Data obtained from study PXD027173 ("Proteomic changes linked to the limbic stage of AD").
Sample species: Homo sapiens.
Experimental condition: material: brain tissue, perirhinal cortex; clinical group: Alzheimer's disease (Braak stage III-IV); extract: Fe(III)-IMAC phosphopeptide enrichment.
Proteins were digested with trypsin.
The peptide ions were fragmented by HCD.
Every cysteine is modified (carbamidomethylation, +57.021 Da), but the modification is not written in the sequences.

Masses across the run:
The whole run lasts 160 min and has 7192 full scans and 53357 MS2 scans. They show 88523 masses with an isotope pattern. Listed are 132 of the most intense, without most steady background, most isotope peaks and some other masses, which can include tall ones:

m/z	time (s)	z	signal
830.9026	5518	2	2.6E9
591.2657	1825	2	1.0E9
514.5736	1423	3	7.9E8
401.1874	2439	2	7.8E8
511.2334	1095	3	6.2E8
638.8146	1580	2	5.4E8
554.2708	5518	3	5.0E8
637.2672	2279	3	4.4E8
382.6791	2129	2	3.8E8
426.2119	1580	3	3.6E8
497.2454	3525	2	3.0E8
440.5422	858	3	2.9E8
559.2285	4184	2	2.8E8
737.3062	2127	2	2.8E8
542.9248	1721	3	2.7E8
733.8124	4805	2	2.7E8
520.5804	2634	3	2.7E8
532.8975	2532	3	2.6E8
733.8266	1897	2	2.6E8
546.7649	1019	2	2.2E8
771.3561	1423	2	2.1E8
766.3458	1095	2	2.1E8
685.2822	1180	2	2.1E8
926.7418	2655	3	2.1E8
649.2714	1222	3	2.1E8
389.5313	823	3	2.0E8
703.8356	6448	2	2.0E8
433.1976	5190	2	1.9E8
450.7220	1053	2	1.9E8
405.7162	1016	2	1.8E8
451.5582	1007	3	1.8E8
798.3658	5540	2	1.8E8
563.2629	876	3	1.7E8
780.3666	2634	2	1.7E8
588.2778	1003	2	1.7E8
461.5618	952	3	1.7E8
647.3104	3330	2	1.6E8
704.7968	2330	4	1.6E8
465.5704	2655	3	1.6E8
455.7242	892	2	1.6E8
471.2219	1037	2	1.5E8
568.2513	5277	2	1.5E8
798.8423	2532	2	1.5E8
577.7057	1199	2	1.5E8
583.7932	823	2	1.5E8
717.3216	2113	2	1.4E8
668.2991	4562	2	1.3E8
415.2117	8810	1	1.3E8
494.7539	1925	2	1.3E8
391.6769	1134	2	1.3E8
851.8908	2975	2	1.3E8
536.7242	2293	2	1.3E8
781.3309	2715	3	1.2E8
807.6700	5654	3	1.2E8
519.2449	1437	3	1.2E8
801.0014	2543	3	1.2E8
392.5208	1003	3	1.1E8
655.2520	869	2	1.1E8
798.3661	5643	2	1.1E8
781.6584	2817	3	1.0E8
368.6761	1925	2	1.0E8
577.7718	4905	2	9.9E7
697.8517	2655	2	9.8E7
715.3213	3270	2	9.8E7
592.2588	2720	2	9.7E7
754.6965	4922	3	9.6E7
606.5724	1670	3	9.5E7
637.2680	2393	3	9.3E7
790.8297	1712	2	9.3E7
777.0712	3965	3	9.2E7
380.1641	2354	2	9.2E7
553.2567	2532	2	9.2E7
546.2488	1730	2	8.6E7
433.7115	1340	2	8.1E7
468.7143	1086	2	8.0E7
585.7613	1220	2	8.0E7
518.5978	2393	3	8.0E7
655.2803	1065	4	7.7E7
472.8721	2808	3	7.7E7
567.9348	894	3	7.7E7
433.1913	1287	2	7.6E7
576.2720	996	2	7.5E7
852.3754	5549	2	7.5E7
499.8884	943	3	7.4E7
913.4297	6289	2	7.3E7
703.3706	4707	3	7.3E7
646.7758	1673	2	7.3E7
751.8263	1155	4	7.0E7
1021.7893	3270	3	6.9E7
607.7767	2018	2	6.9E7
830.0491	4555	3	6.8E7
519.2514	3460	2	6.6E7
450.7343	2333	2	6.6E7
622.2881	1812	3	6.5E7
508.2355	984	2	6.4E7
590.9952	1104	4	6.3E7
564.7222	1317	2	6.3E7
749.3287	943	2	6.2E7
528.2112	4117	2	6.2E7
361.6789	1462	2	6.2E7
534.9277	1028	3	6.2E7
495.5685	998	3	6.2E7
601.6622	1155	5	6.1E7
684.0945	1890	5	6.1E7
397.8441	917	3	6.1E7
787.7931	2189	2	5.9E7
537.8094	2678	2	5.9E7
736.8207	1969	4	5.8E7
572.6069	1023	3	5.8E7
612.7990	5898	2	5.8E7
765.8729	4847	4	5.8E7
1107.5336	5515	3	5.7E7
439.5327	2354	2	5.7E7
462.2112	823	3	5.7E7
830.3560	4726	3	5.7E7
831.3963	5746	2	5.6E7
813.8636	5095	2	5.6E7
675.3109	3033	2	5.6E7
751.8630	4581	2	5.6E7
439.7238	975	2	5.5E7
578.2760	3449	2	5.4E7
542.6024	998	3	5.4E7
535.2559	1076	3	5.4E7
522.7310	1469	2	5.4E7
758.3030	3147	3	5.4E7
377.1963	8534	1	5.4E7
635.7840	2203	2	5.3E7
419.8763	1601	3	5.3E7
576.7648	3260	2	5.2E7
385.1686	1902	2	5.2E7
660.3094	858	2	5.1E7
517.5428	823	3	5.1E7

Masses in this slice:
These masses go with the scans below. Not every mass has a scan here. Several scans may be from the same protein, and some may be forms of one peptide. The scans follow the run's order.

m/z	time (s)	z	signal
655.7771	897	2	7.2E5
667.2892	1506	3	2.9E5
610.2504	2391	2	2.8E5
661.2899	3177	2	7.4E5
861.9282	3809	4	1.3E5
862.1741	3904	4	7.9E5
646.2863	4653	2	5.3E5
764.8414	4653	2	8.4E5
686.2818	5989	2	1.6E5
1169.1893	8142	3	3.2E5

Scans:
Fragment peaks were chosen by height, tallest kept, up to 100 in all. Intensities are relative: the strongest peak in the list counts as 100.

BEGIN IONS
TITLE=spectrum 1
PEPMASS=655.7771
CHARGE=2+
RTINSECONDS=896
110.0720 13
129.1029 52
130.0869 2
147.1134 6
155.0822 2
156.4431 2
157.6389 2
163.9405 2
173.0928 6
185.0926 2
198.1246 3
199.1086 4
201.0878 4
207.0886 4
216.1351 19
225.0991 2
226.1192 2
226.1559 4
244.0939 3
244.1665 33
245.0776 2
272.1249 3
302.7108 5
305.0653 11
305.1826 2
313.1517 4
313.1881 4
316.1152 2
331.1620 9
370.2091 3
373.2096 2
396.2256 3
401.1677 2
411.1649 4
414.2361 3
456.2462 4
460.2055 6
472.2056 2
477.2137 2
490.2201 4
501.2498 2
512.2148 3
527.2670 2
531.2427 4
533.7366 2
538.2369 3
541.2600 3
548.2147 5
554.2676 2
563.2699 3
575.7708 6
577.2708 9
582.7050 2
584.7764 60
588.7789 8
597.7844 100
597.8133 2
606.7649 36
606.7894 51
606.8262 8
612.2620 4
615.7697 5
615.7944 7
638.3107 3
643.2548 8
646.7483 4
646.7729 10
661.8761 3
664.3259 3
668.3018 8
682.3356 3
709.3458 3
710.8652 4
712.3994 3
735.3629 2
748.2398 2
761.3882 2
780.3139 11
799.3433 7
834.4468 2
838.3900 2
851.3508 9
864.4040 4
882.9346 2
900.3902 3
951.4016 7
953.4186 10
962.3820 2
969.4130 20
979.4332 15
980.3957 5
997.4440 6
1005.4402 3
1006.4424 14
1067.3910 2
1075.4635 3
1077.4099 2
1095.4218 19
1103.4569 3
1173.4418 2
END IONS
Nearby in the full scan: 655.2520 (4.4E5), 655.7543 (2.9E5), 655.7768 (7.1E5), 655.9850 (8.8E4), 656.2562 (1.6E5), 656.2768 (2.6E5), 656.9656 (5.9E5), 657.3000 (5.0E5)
Leading candidate: KTQGY[Phospho]LES[Phospho]PK
Confidence: more likely than not, 65%
Alternatives: KT[Phospho]QGYLES[Phospho]PK (less likely, 25%)
These differ only in where the modification sits.
Source protein: Cyclic AMP-dependent transcription factor ATF-7 (ATF7, P17544)
Assigned peaks, taking the likeliest candidate:
129.1029 → y1-H2O
606.7894 → p-H3PO4++
244.1665 → y2
969.4130 → b8-H3PO4
646.7729 → p-H2O++
147.1134 → y1
411.1649 → y3
226.1559 → y2-H2O
313.1881 → y3-H3PO4
900.3902 → b7
130.0869 → y1-NH3
1067.3910 → b8
533.7366 → b9-H3PO4++

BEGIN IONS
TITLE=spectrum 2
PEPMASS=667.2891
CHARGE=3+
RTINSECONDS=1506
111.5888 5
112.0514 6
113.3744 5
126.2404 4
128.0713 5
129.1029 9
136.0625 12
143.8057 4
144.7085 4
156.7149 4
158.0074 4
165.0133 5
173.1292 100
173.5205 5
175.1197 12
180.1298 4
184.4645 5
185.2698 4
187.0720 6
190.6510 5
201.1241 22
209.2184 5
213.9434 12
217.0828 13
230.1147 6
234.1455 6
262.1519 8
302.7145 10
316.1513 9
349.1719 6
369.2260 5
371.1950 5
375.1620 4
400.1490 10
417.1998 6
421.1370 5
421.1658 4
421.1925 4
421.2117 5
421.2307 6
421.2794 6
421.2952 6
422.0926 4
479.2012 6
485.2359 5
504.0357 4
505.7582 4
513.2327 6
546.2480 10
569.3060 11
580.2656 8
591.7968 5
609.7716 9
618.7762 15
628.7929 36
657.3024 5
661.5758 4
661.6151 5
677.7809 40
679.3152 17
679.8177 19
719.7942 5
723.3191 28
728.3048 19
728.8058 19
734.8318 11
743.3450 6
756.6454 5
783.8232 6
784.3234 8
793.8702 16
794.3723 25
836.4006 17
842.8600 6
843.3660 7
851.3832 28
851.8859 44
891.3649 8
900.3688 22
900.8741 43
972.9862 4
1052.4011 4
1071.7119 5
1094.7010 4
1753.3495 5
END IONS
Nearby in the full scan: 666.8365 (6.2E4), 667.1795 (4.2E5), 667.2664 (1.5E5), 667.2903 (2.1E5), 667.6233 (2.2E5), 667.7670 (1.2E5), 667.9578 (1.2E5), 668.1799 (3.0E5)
Leading candidate: SIDTQTPGGADRGS[Phospho]NNSSR
Confidence: about even, 50%
Alternatives: SIDTQTPGGADRGSNNS[Phospho]SR (about even, 40%)
These differ only in where the modification sits.
Source protein: Protein FAM117B (FAM117B, Q6P1L5)
Assigned peaks, taking the likeliest candidate:
173.1292 → a2
851.8859 → y17-H3PO4++ 13C
900.8741 → y17++ 13C
677.7809 → y13++
628.7929 → b13++
851.3832 → y17-H3PO4++
794.3723 → y16-H3PO4++ 13C
900.3688 → y17++
201.1241 → b2
728.8058 → y14++ 13C
728.3048 → y14++
679.8177 → y14-H3PO4++ 13C
679.3152 → y14-H3PO4++
793.8702 → y16-H3PO4++
217.0828 → internal DT
175.1197 → y1
316.1513 → b3
891.3649 → y17-H2O++
262.1519 → y2
580.2656 → y12-H3PO4++
784.3234 → y15-NH3++ 13C
843.3660 → y16++ 13C
842.8600 → y16++
783.8232 → y15-NH3++
187.0720 → internal AD
417.1998 → b4
479.2012 → y8++
230.1147 → internal TQ
719.7942 → y14-NH3++
661.6151 → p-NH3+++

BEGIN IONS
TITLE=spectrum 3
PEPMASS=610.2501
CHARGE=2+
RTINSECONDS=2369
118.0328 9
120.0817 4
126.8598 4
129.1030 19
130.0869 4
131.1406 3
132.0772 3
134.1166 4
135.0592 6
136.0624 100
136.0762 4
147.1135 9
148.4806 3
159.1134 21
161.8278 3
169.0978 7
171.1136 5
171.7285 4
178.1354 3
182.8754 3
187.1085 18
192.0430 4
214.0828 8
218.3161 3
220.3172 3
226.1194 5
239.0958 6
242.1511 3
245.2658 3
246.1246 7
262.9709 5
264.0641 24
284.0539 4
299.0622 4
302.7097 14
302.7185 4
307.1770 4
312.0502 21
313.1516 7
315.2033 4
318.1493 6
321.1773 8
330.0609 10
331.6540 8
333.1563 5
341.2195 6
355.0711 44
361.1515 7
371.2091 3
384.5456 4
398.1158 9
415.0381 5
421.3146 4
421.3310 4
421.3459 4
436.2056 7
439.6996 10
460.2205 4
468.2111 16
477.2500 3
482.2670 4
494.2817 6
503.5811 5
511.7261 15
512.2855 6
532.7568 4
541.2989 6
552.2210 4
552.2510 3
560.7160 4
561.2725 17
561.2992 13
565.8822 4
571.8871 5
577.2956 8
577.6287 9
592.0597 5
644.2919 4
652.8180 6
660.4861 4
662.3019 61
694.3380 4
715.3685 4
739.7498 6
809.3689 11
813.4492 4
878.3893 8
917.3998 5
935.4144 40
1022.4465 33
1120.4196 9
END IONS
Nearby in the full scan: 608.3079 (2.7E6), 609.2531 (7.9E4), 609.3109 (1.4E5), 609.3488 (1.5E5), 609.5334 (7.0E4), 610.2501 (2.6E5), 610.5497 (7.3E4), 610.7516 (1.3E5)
Leading candidate: VSGS[Phospho]FPEDSSK
Confidence: almost certain, 99%
Source protein: Syntaxin-7 (STX7, O15400)
Assigned peaks:
662.3019 → y6
935.4144 → y9-H3PO4
1022.4465 → y10-H3PO4
159.1134 → a2
129.1030 → y1-H2O
187.1085 → b2
468.2111 → y9-H3PO4++
511.7261 → y10-H3PO4++
809.3689 → y7
439.6996 → y8-H3PO4++
1120.4196 → y10
147.1135 → y1
878.3893 → y8-H3PO4
331.6540 → y6++
321.1773 → y3
313.1516 → b4-H3PO4
436.2056 → y4
169.0978 → b2-H2O
226.1194 → b3-H2O
460.2205 → b5-H3PO4
644.2919 → y6-H2O
130.0869 → y1-NH3
120.0817 → imm F
560.7160 → y10++

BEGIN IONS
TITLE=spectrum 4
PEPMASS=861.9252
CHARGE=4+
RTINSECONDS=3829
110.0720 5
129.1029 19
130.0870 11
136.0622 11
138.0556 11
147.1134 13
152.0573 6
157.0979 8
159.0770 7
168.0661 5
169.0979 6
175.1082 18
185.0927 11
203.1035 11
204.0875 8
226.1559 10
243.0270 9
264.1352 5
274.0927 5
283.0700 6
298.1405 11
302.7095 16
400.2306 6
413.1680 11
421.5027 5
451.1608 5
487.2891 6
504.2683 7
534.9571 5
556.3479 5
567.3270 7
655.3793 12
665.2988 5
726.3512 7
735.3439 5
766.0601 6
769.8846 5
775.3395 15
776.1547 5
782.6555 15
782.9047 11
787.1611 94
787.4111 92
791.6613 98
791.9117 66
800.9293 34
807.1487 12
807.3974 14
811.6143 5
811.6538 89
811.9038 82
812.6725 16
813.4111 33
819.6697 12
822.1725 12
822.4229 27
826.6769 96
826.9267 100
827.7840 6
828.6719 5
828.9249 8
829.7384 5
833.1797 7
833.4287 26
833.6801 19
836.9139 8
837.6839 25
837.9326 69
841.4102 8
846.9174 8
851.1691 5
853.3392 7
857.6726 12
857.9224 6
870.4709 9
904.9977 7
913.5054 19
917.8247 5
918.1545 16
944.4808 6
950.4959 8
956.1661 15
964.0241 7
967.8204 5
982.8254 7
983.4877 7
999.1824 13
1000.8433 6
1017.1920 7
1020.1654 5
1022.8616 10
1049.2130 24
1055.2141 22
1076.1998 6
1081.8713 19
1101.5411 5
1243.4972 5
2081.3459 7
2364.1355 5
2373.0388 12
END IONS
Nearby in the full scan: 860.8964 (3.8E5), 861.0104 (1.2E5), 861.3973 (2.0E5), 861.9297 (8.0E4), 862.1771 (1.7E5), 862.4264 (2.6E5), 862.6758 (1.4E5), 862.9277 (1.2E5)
Leading candidate: T[Phospho]TPAEN[Deamidated]GVNHTTTLTPKPPSQALHSQPAPGSVK
Confidence: more likely than not, 70%
Alternatives: T[Phospho]TPAENGVN[Deamidated]HTTTLTPKPPSQALHSQPAPGSVK (less likely, 10%); something unlisted (less likely, 20%)
Source protein: 1-phosphatidylinositol 4,5-bisphosphate phosphodiesterase beta-1 (PLCB1, Q9NQ66)
Assigned peaks, taking the likeliest candidate:
800.9293 → y16++
913.5054 → y18++
129.1029 → y1-H2O
147.1134 → y1
655.3793 → y7
857.6726 → p-NH3++++
185.0927 → b2-H3PO4
130.0870 → y1-NH3
870.4709 → y9
504.2683 → y10++
904.9977 → y18-NH3++
964.0241 → y19++
487.2891 → y5
857.9224 → p-NH3++++ 13C
283.0700 → b2
110.0720 → imm H
451.1608 → b4

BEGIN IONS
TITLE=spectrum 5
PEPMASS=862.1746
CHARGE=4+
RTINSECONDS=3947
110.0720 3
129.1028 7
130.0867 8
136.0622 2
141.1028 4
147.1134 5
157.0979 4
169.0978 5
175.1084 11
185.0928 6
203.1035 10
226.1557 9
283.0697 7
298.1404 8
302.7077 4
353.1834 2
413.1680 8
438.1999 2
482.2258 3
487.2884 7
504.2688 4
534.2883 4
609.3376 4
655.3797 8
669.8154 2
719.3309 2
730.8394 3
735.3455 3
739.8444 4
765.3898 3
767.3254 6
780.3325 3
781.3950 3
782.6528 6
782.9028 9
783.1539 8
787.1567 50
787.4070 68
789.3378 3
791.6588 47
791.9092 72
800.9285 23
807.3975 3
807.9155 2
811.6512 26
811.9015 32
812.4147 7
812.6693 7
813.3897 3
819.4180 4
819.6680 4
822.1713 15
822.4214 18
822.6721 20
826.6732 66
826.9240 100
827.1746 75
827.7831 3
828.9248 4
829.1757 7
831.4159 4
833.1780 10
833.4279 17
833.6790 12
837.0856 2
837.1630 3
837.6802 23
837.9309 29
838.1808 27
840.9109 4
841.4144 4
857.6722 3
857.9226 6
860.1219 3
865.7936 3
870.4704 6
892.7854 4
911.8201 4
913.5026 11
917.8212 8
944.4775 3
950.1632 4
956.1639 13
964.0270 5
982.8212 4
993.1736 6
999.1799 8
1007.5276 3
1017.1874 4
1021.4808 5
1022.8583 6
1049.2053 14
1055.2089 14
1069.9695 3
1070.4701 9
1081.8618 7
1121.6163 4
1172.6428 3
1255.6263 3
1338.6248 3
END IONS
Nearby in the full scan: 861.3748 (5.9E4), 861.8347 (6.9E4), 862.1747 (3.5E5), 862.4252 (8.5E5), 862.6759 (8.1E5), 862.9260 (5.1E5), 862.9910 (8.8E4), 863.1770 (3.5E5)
Leading candidate: TTPAEN[Deamidated]GVNHT[Phospho]TTLTPKPPSQALHSQPAPGSVK with an M+1 precursor
Confidence: about even, 45%
Alternatives: TT[Phospho]PAENGVNHTTTLTPKPPSQALHSQPAPGSVK with an M+2 precursor (less likely, 20%); TTPAENGVN[Deamidated]HT[Phospho]TTLTPKPPSQALHSQPAPGSVK with an M+1 precursor (less likely, 10%); T[Phospho]TPAENGVNHTTTLTPKPPSQALHSQPAPGSVK with an M+2 precursor (less likely, 5%); something unlisted (less likely, 20%)
Source protein: 1-phosphatidylinositol 4,5-bisphosphate phosphodiesterase beta-1 (PLCB1, Q9NQ66), if the peptide is right
Assigned peaks, taking the likeliest candidate:
800.9285 → y16++
175.1084 → a2
913.5026 → y18++
203.1035 → b2
655.3797 → y7
130.0867 → y1-NH3
129.1028 → y1-H2O
487.2884 → y5
185.0928 → b2-H2O
870.4704 → y9
857.9226 → p-NH3++++ 13C
964.0270 → y19++
147.1134 → y1
534.2883 → y16+++
504.2688 → y10++
1121.6163 → y22++
609.3376 → y18+++
857.6722 → p-NH3++++
813.3897 → b23+++
482.2258 → b5-H2O
110.0720 → imm H
1007.5276 → y10
353.1834 → b4-H2O

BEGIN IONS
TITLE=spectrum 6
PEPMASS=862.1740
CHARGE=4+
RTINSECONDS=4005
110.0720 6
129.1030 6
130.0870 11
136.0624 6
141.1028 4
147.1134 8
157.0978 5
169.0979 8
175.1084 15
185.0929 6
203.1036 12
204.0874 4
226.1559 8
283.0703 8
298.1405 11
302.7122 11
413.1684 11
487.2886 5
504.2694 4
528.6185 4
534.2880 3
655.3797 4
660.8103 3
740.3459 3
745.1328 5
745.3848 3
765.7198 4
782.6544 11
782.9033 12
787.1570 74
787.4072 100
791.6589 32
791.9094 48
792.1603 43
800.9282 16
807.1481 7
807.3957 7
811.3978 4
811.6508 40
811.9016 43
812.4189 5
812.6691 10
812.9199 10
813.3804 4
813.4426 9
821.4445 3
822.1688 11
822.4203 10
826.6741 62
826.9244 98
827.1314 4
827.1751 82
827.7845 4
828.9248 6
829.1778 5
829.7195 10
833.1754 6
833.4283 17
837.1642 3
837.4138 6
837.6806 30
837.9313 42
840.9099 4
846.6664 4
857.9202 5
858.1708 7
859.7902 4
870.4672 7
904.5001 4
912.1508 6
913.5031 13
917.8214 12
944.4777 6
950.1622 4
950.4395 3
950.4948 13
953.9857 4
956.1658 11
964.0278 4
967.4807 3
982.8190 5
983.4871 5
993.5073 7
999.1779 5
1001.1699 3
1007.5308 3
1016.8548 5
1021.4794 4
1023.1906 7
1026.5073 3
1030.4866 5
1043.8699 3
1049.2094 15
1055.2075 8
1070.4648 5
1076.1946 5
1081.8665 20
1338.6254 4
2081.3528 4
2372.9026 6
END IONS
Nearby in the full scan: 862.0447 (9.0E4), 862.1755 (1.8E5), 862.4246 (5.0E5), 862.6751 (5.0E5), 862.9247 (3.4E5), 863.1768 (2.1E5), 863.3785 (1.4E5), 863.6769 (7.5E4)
Leading candidate: TTPAEN[Deamidated]GVNHT[Phospho]TTLTPKPPSQALHSQPAPGSVK with an M+1 precursor
Confidence: about even, 40%
Alternatives: TT[Phospho]PAENGVNHTTTLTPKPPSQALHSQPAPGSVK with an M+2 precursor (less likely, 15%); T[Phospho]TPAENGVNHTTTLTPKPPSQALHSQPAPGSVK with an M+2 precursor (less likely, 10%); TTPAENGVN[Deamidated]HT[Phospho]TTLTPKPPSQALHSQPAPGSVK with an M+1 precursor (less likely, 5%); something unlisted (less likely, 30%)
Source protein: 1-phosphatidylinositol 4,5-bisphosphate phosphodiesterase beta-1 (PLCB1, Q9NQ66), if the peptide is right
Assigned peaks, taking the likeliest candidate:
800.9282 → y16++
175.1084 → a2
913.5031 → y18++
203.1036 → b2
130.0870 → y1-NH3
147.1134 → y1
870.4672 → y9
185.0929 → b2-H2O
129.1030 → y1-H2O
110.0720 → imm H
487.2886 → y5
504.2694 → y10++
904.5001 → y18-H2O++
655.3797 → y7
964.0278 → y19++
534.2880 → y16+++
1007.5308 → y10

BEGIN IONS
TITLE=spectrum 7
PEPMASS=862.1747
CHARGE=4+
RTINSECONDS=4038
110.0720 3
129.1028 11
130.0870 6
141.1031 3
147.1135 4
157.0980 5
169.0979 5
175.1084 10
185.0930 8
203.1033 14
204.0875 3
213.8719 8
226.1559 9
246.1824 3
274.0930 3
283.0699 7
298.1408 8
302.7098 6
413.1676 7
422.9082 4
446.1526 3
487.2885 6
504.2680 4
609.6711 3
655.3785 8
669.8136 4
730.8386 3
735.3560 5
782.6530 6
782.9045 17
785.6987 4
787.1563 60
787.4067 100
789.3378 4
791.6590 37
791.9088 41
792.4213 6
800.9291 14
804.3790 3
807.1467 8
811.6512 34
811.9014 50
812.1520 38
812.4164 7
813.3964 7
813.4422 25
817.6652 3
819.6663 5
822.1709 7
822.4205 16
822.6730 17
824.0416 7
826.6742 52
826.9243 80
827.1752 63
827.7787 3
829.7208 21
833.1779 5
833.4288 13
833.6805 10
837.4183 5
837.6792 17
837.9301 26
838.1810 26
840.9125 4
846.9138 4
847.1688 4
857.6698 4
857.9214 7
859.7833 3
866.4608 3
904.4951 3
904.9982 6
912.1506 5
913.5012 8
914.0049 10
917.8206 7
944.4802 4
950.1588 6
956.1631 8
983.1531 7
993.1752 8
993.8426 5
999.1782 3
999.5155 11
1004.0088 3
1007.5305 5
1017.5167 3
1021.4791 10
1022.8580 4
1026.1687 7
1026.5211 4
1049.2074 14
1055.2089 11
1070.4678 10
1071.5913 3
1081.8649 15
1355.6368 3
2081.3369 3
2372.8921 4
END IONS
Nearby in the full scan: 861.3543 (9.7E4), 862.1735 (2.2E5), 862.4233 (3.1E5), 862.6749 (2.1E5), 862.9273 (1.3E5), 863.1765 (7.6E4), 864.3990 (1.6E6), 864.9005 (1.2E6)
Leading candidate: TTPAEN[Deamidated]GVNHTTTLT[Phospho]PKPPSQALHSQPAPGSVK with an M+1 precursor
Confidence: more likely than not, 65%
Alternatives: TTPAENGVN[Deamidated]HTTTLT[Phospho]PKPPSQALHSQPAPGSVK with an M+1 precursor (less likely, 10%); TTPAENGVNHTTTLT[Phospho]PKPPSQALHSQPAPGSVK with an M+2 precursor (less likely, 10%); something unlisted (less likely, 15%)
The 1 Da shift has two readings: isotope or deamidation.
Source protein: 1-phosphatidylinositol 4,5-bisphosphate phosphodiesterase beta-1 (PLCB1, Q9NQ66)
Assigned peaks, taking the likeliest candidate:
203.1033 → b2
800.9291 → y16++
129.1028 → y1-H2O
914.0049 → y18++ 13C
175.1084 → a2
655.3785 → y7
185.0930 → b2-H2O
913.5012 → y18++
857.9214 → p-NH3++++ 13C
813.3964 → b23+++
904.9982 → y18-H2O++ 13C
130.0870 → y1-NH3
792.4213 → y16-NH3++
487.2885 → y5
1007.5305 → y10
147.1135 → y1
857.6698 → p-NH3++++
504.2680 → y10++
904.4951 → y18-H2O++
246.1824 → y2
1004.0088 → y19++
110.0720 → imm H

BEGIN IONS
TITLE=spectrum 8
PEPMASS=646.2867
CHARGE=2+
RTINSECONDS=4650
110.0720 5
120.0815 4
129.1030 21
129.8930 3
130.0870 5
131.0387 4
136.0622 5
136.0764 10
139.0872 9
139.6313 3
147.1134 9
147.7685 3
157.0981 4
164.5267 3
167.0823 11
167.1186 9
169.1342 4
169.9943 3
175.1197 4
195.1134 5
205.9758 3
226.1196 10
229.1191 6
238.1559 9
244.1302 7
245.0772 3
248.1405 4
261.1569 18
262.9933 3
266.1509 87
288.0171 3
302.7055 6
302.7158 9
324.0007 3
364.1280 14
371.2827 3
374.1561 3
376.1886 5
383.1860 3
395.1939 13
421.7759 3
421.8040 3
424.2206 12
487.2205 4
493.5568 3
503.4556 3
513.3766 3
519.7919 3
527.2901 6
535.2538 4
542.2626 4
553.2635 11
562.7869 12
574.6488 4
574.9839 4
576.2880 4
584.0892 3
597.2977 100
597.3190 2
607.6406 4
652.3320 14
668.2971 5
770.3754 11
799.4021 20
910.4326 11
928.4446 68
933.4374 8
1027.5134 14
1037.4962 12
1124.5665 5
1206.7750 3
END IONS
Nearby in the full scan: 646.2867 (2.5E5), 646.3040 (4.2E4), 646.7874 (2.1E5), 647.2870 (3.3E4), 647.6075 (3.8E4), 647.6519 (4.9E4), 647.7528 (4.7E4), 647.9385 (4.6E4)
Leading candidate: S[Phospho]PVEFVEYNK
Confidence: almost certain, 99%
Source protein: 1-phosphatidylinositol 4,5-bisphosphate phosphodiesterase beta-1 (PLCB1, Q9NQ66)
Assigned peaks:
597.2977 → p-H3PO4++
266.1509 → b3-H3PO4
928.4446 → y7
129.1030 → y1-H2O
799.4021 → y6
261.1569 → y2
364.1280 → b3
1027.5134 → y8
652.3320 → y5
395.1939 → b4-H3PO4
562.7869 → y9++
424.2206 → y3
553.2635 → y4
770.3754 → b7-H3PO4
910.4326 → y7-H2O
167.0823 → b2-H3PO4
136.0764 → imm Y
147.1134 → y1
933.4374 → b8-H3PO4
244.1302 → y2-NH3
229.1191 → internal VE
130.0870 → y1-NH3
376.1886 → internal VEF
1124.5665 → y9
120.0815 → imm F
535.2538 → y4-H2O
542.2626 → b5-H3PO4

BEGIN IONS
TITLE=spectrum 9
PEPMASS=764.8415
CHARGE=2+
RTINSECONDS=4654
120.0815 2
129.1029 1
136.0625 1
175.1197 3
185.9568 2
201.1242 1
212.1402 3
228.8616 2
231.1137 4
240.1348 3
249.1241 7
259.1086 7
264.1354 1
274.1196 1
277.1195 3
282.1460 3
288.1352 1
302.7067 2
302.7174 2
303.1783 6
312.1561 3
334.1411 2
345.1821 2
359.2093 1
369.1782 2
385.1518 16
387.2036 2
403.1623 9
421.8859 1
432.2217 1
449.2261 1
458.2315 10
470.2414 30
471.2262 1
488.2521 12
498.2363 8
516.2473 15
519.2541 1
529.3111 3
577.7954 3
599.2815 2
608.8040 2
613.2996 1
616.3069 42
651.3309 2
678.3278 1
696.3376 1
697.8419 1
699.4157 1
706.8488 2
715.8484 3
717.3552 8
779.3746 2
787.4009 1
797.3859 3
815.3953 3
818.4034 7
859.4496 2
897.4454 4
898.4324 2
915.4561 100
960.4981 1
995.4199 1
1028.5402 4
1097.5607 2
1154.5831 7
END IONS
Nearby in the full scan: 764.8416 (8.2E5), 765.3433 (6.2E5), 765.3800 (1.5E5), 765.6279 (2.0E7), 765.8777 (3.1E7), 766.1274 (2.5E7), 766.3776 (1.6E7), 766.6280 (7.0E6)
Leading candidate: EFGS[Phospho]LPTTPSEQR
Confidence: almost certain, 99%
Source protein: Syntaxin-7 (STX7, O15400)
Assigned peaks:
915.4561 → y8
616.3069 → y5
516.2473 → b5-H3PO4
458.2315 → y8++
403.1623 → b4-H3PO4
717.3552 → y6
1154.5831 → y11-H3PO4
259.1086 → b2-H2O
249.1241 → a2
818.4034 → y7
303.1783 → y2
897.4454 → y8-H2O
1028.5402 → y9
715.8484 → p-H3PO4++
815.3953 → b8-H3PO4
175.1197 → y1
277.1195 → b2
577.7954 → y11-H3PO4++
599.2815 → y5-NH3
334.1411 → b3
1097.5607 → y10-H3PO4
898.4324 → y8-NH3
651.3309 → y12-H3PO4++
120.0815 → imm F
432.2217 → y3
613.2996 → b6-H3PO4
449.2261 → y8-H2O++
519.2541 → y4

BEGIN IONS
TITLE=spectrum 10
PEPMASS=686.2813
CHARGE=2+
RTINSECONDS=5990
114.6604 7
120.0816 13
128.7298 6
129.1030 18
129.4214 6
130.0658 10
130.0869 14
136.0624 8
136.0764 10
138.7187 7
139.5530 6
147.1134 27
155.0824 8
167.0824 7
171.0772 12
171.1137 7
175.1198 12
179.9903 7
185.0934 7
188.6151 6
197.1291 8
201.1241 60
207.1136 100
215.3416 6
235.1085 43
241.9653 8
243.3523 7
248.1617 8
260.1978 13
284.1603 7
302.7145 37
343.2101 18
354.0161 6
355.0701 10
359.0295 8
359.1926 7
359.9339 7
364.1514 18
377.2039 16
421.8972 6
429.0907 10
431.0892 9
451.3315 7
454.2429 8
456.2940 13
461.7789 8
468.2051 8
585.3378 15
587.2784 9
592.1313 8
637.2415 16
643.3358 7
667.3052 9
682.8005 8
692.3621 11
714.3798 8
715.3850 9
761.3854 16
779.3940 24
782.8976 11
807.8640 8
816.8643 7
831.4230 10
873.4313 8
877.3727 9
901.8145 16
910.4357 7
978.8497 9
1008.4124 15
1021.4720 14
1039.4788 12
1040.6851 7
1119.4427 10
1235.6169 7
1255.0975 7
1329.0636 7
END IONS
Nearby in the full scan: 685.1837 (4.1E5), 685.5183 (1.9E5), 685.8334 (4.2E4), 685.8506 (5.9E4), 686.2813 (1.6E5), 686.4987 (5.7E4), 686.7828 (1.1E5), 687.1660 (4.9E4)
Leading candidate: SFEMSS[Phospho]FVETK
Confidence: highly likely, 90%
Alternatives: SFEMS[Phospho]SFVETK (less likely, 10%)
These differ only in where the modification sits.
Source protein: 1-phosphatidylinositol 4,5-bisphosphate phosphodiesterase beta-1 (PLCB1, Q9NQ66)
Assigned peaks, taking the likeliest candidate:
207.1136 → a2
235.1085 → b2
147.1134 → y1
779.3940 → y7-H3PO4
129.1030 → y1-H2O
364.1514 → b3
377.2039 → y3
1008.4124 → y8
130.0869 → y1-NH3
120.0816 → imm F
1039.4788 → y9-H3PO4
692.3621 → y6-H3PO4
1119.4427 → y9-H2O
877.3727 → y7
248.1617 → y2
359.1926 → y3-H2O
910.4357 → y8-H3PO4

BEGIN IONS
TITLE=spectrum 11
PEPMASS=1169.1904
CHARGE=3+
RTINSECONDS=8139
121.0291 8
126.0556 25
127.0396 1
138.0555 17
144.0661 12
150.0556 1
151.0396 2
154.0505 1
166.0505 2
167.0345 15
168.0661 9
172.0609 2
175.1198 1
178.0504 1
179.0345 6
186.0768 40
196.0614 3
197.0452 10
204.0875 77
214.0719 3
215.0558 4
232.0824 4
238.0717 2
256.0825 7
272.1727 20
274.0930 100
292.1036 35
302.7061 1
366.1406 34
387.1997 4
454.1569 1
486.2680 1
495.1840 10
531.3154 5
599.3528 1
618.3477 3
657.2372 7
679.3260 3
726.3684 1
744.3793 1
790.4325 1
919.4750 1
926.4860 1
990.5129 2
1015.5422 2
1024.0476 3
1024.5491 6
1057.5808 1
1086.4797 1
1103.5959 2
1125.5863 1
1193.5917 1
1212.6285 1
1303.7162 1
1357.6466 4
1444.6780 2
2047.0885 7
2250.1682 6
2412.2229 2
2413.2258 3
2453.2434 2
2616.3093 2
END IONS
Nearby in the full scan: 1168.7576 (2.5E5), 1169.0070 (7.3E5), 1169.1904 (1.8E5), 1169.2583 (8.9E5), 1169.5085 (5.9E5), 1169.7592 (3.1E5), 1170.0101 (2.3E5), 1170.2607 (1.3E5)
Leading candidate: S[Phospho]QSVSPTSFLTISNEGSEESPCSADDLLVDPR with an M+1 precursor
Confidence: less likely, 25%
Alternatives: SQSVS[Phospho]PTSFLTISNEGSEESPCSADDLLVDPR with an M+1 precursor (less likely, 20%); SQS[Phospho]VSPTSFLTISNEGSEESPCSADDLLVDPR with an M+1 precursor (less likely, 10%); something unlisted (about even, 45%)
These differ only in where the modification sits.
Source protein: Protein FAM117B (FAM117B, Q6P1L5), if the peptide is right
Assigned peaks, taking the likeliest candidate:
272.1727 → y2
1357.6466 → y12
387.1997 → y3
679.3260 → y12++
1444.6780 → y13
599.3528 → y5
175.1198 → y1
486.2680 → y4

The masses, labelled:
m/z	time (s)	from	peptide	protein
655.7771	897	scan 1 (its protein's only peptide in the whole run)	KTQGY[Phospho]LES[Phospho]PK (site uncertain)	ATF7 (rests on one peptide)
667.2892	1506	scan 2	SIDTQTPGGADRGS[Phospho]NNSSR (site uncertain)	FAM117B
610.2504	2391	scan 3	VSGS[Phospho]FPEDSSK	STX7
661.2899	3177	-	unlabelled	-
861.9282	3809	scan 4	T[Phospho]TPAEN[Deamidated]GVNHTTTLTPKPPSQALHSQPAPGSVK (uncertain)	PLCB1
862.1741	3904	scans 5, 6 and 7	TTPAEN[Deamidated]GVNHTTTLT[Phospho]PKPPSQALHSQPAPGSVK with an M+1 precursor (uncertain)	PLCB1
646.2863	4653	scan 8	S[Phospho]PVEFVEYNK	PLCB1
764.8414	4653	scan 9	EFGS[Phospho]LPTTPSEQR	STX7
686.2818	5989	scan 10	SFEMSS[Phospho]FVETK (site uncertain)	PLCB1
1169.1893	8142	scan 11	S[Phospho]QSVSPTSFLTISNEGSEESPCSADDLLVDPR with an M+1 precursor (only a guess)	FAM117B, if the peptide is right

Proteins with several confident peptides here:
- Scans 3 and 9: 2 peptides of Syntaxin-7 (STX7, O15400). These scans cover residues 72-84 and 128-138 of its 261 residues.
- Scans 4, 7, 8 and 10: 3 peptides of 1-phosphatidylinositol 4,5-bisphosphate phosphodiesterase beta-1 (PLCB1, Q9NQ66). These scans cover residues 564-574, 582-591 and 857-889 of its 1216 residues. Scans 5 and 6 may belong here too.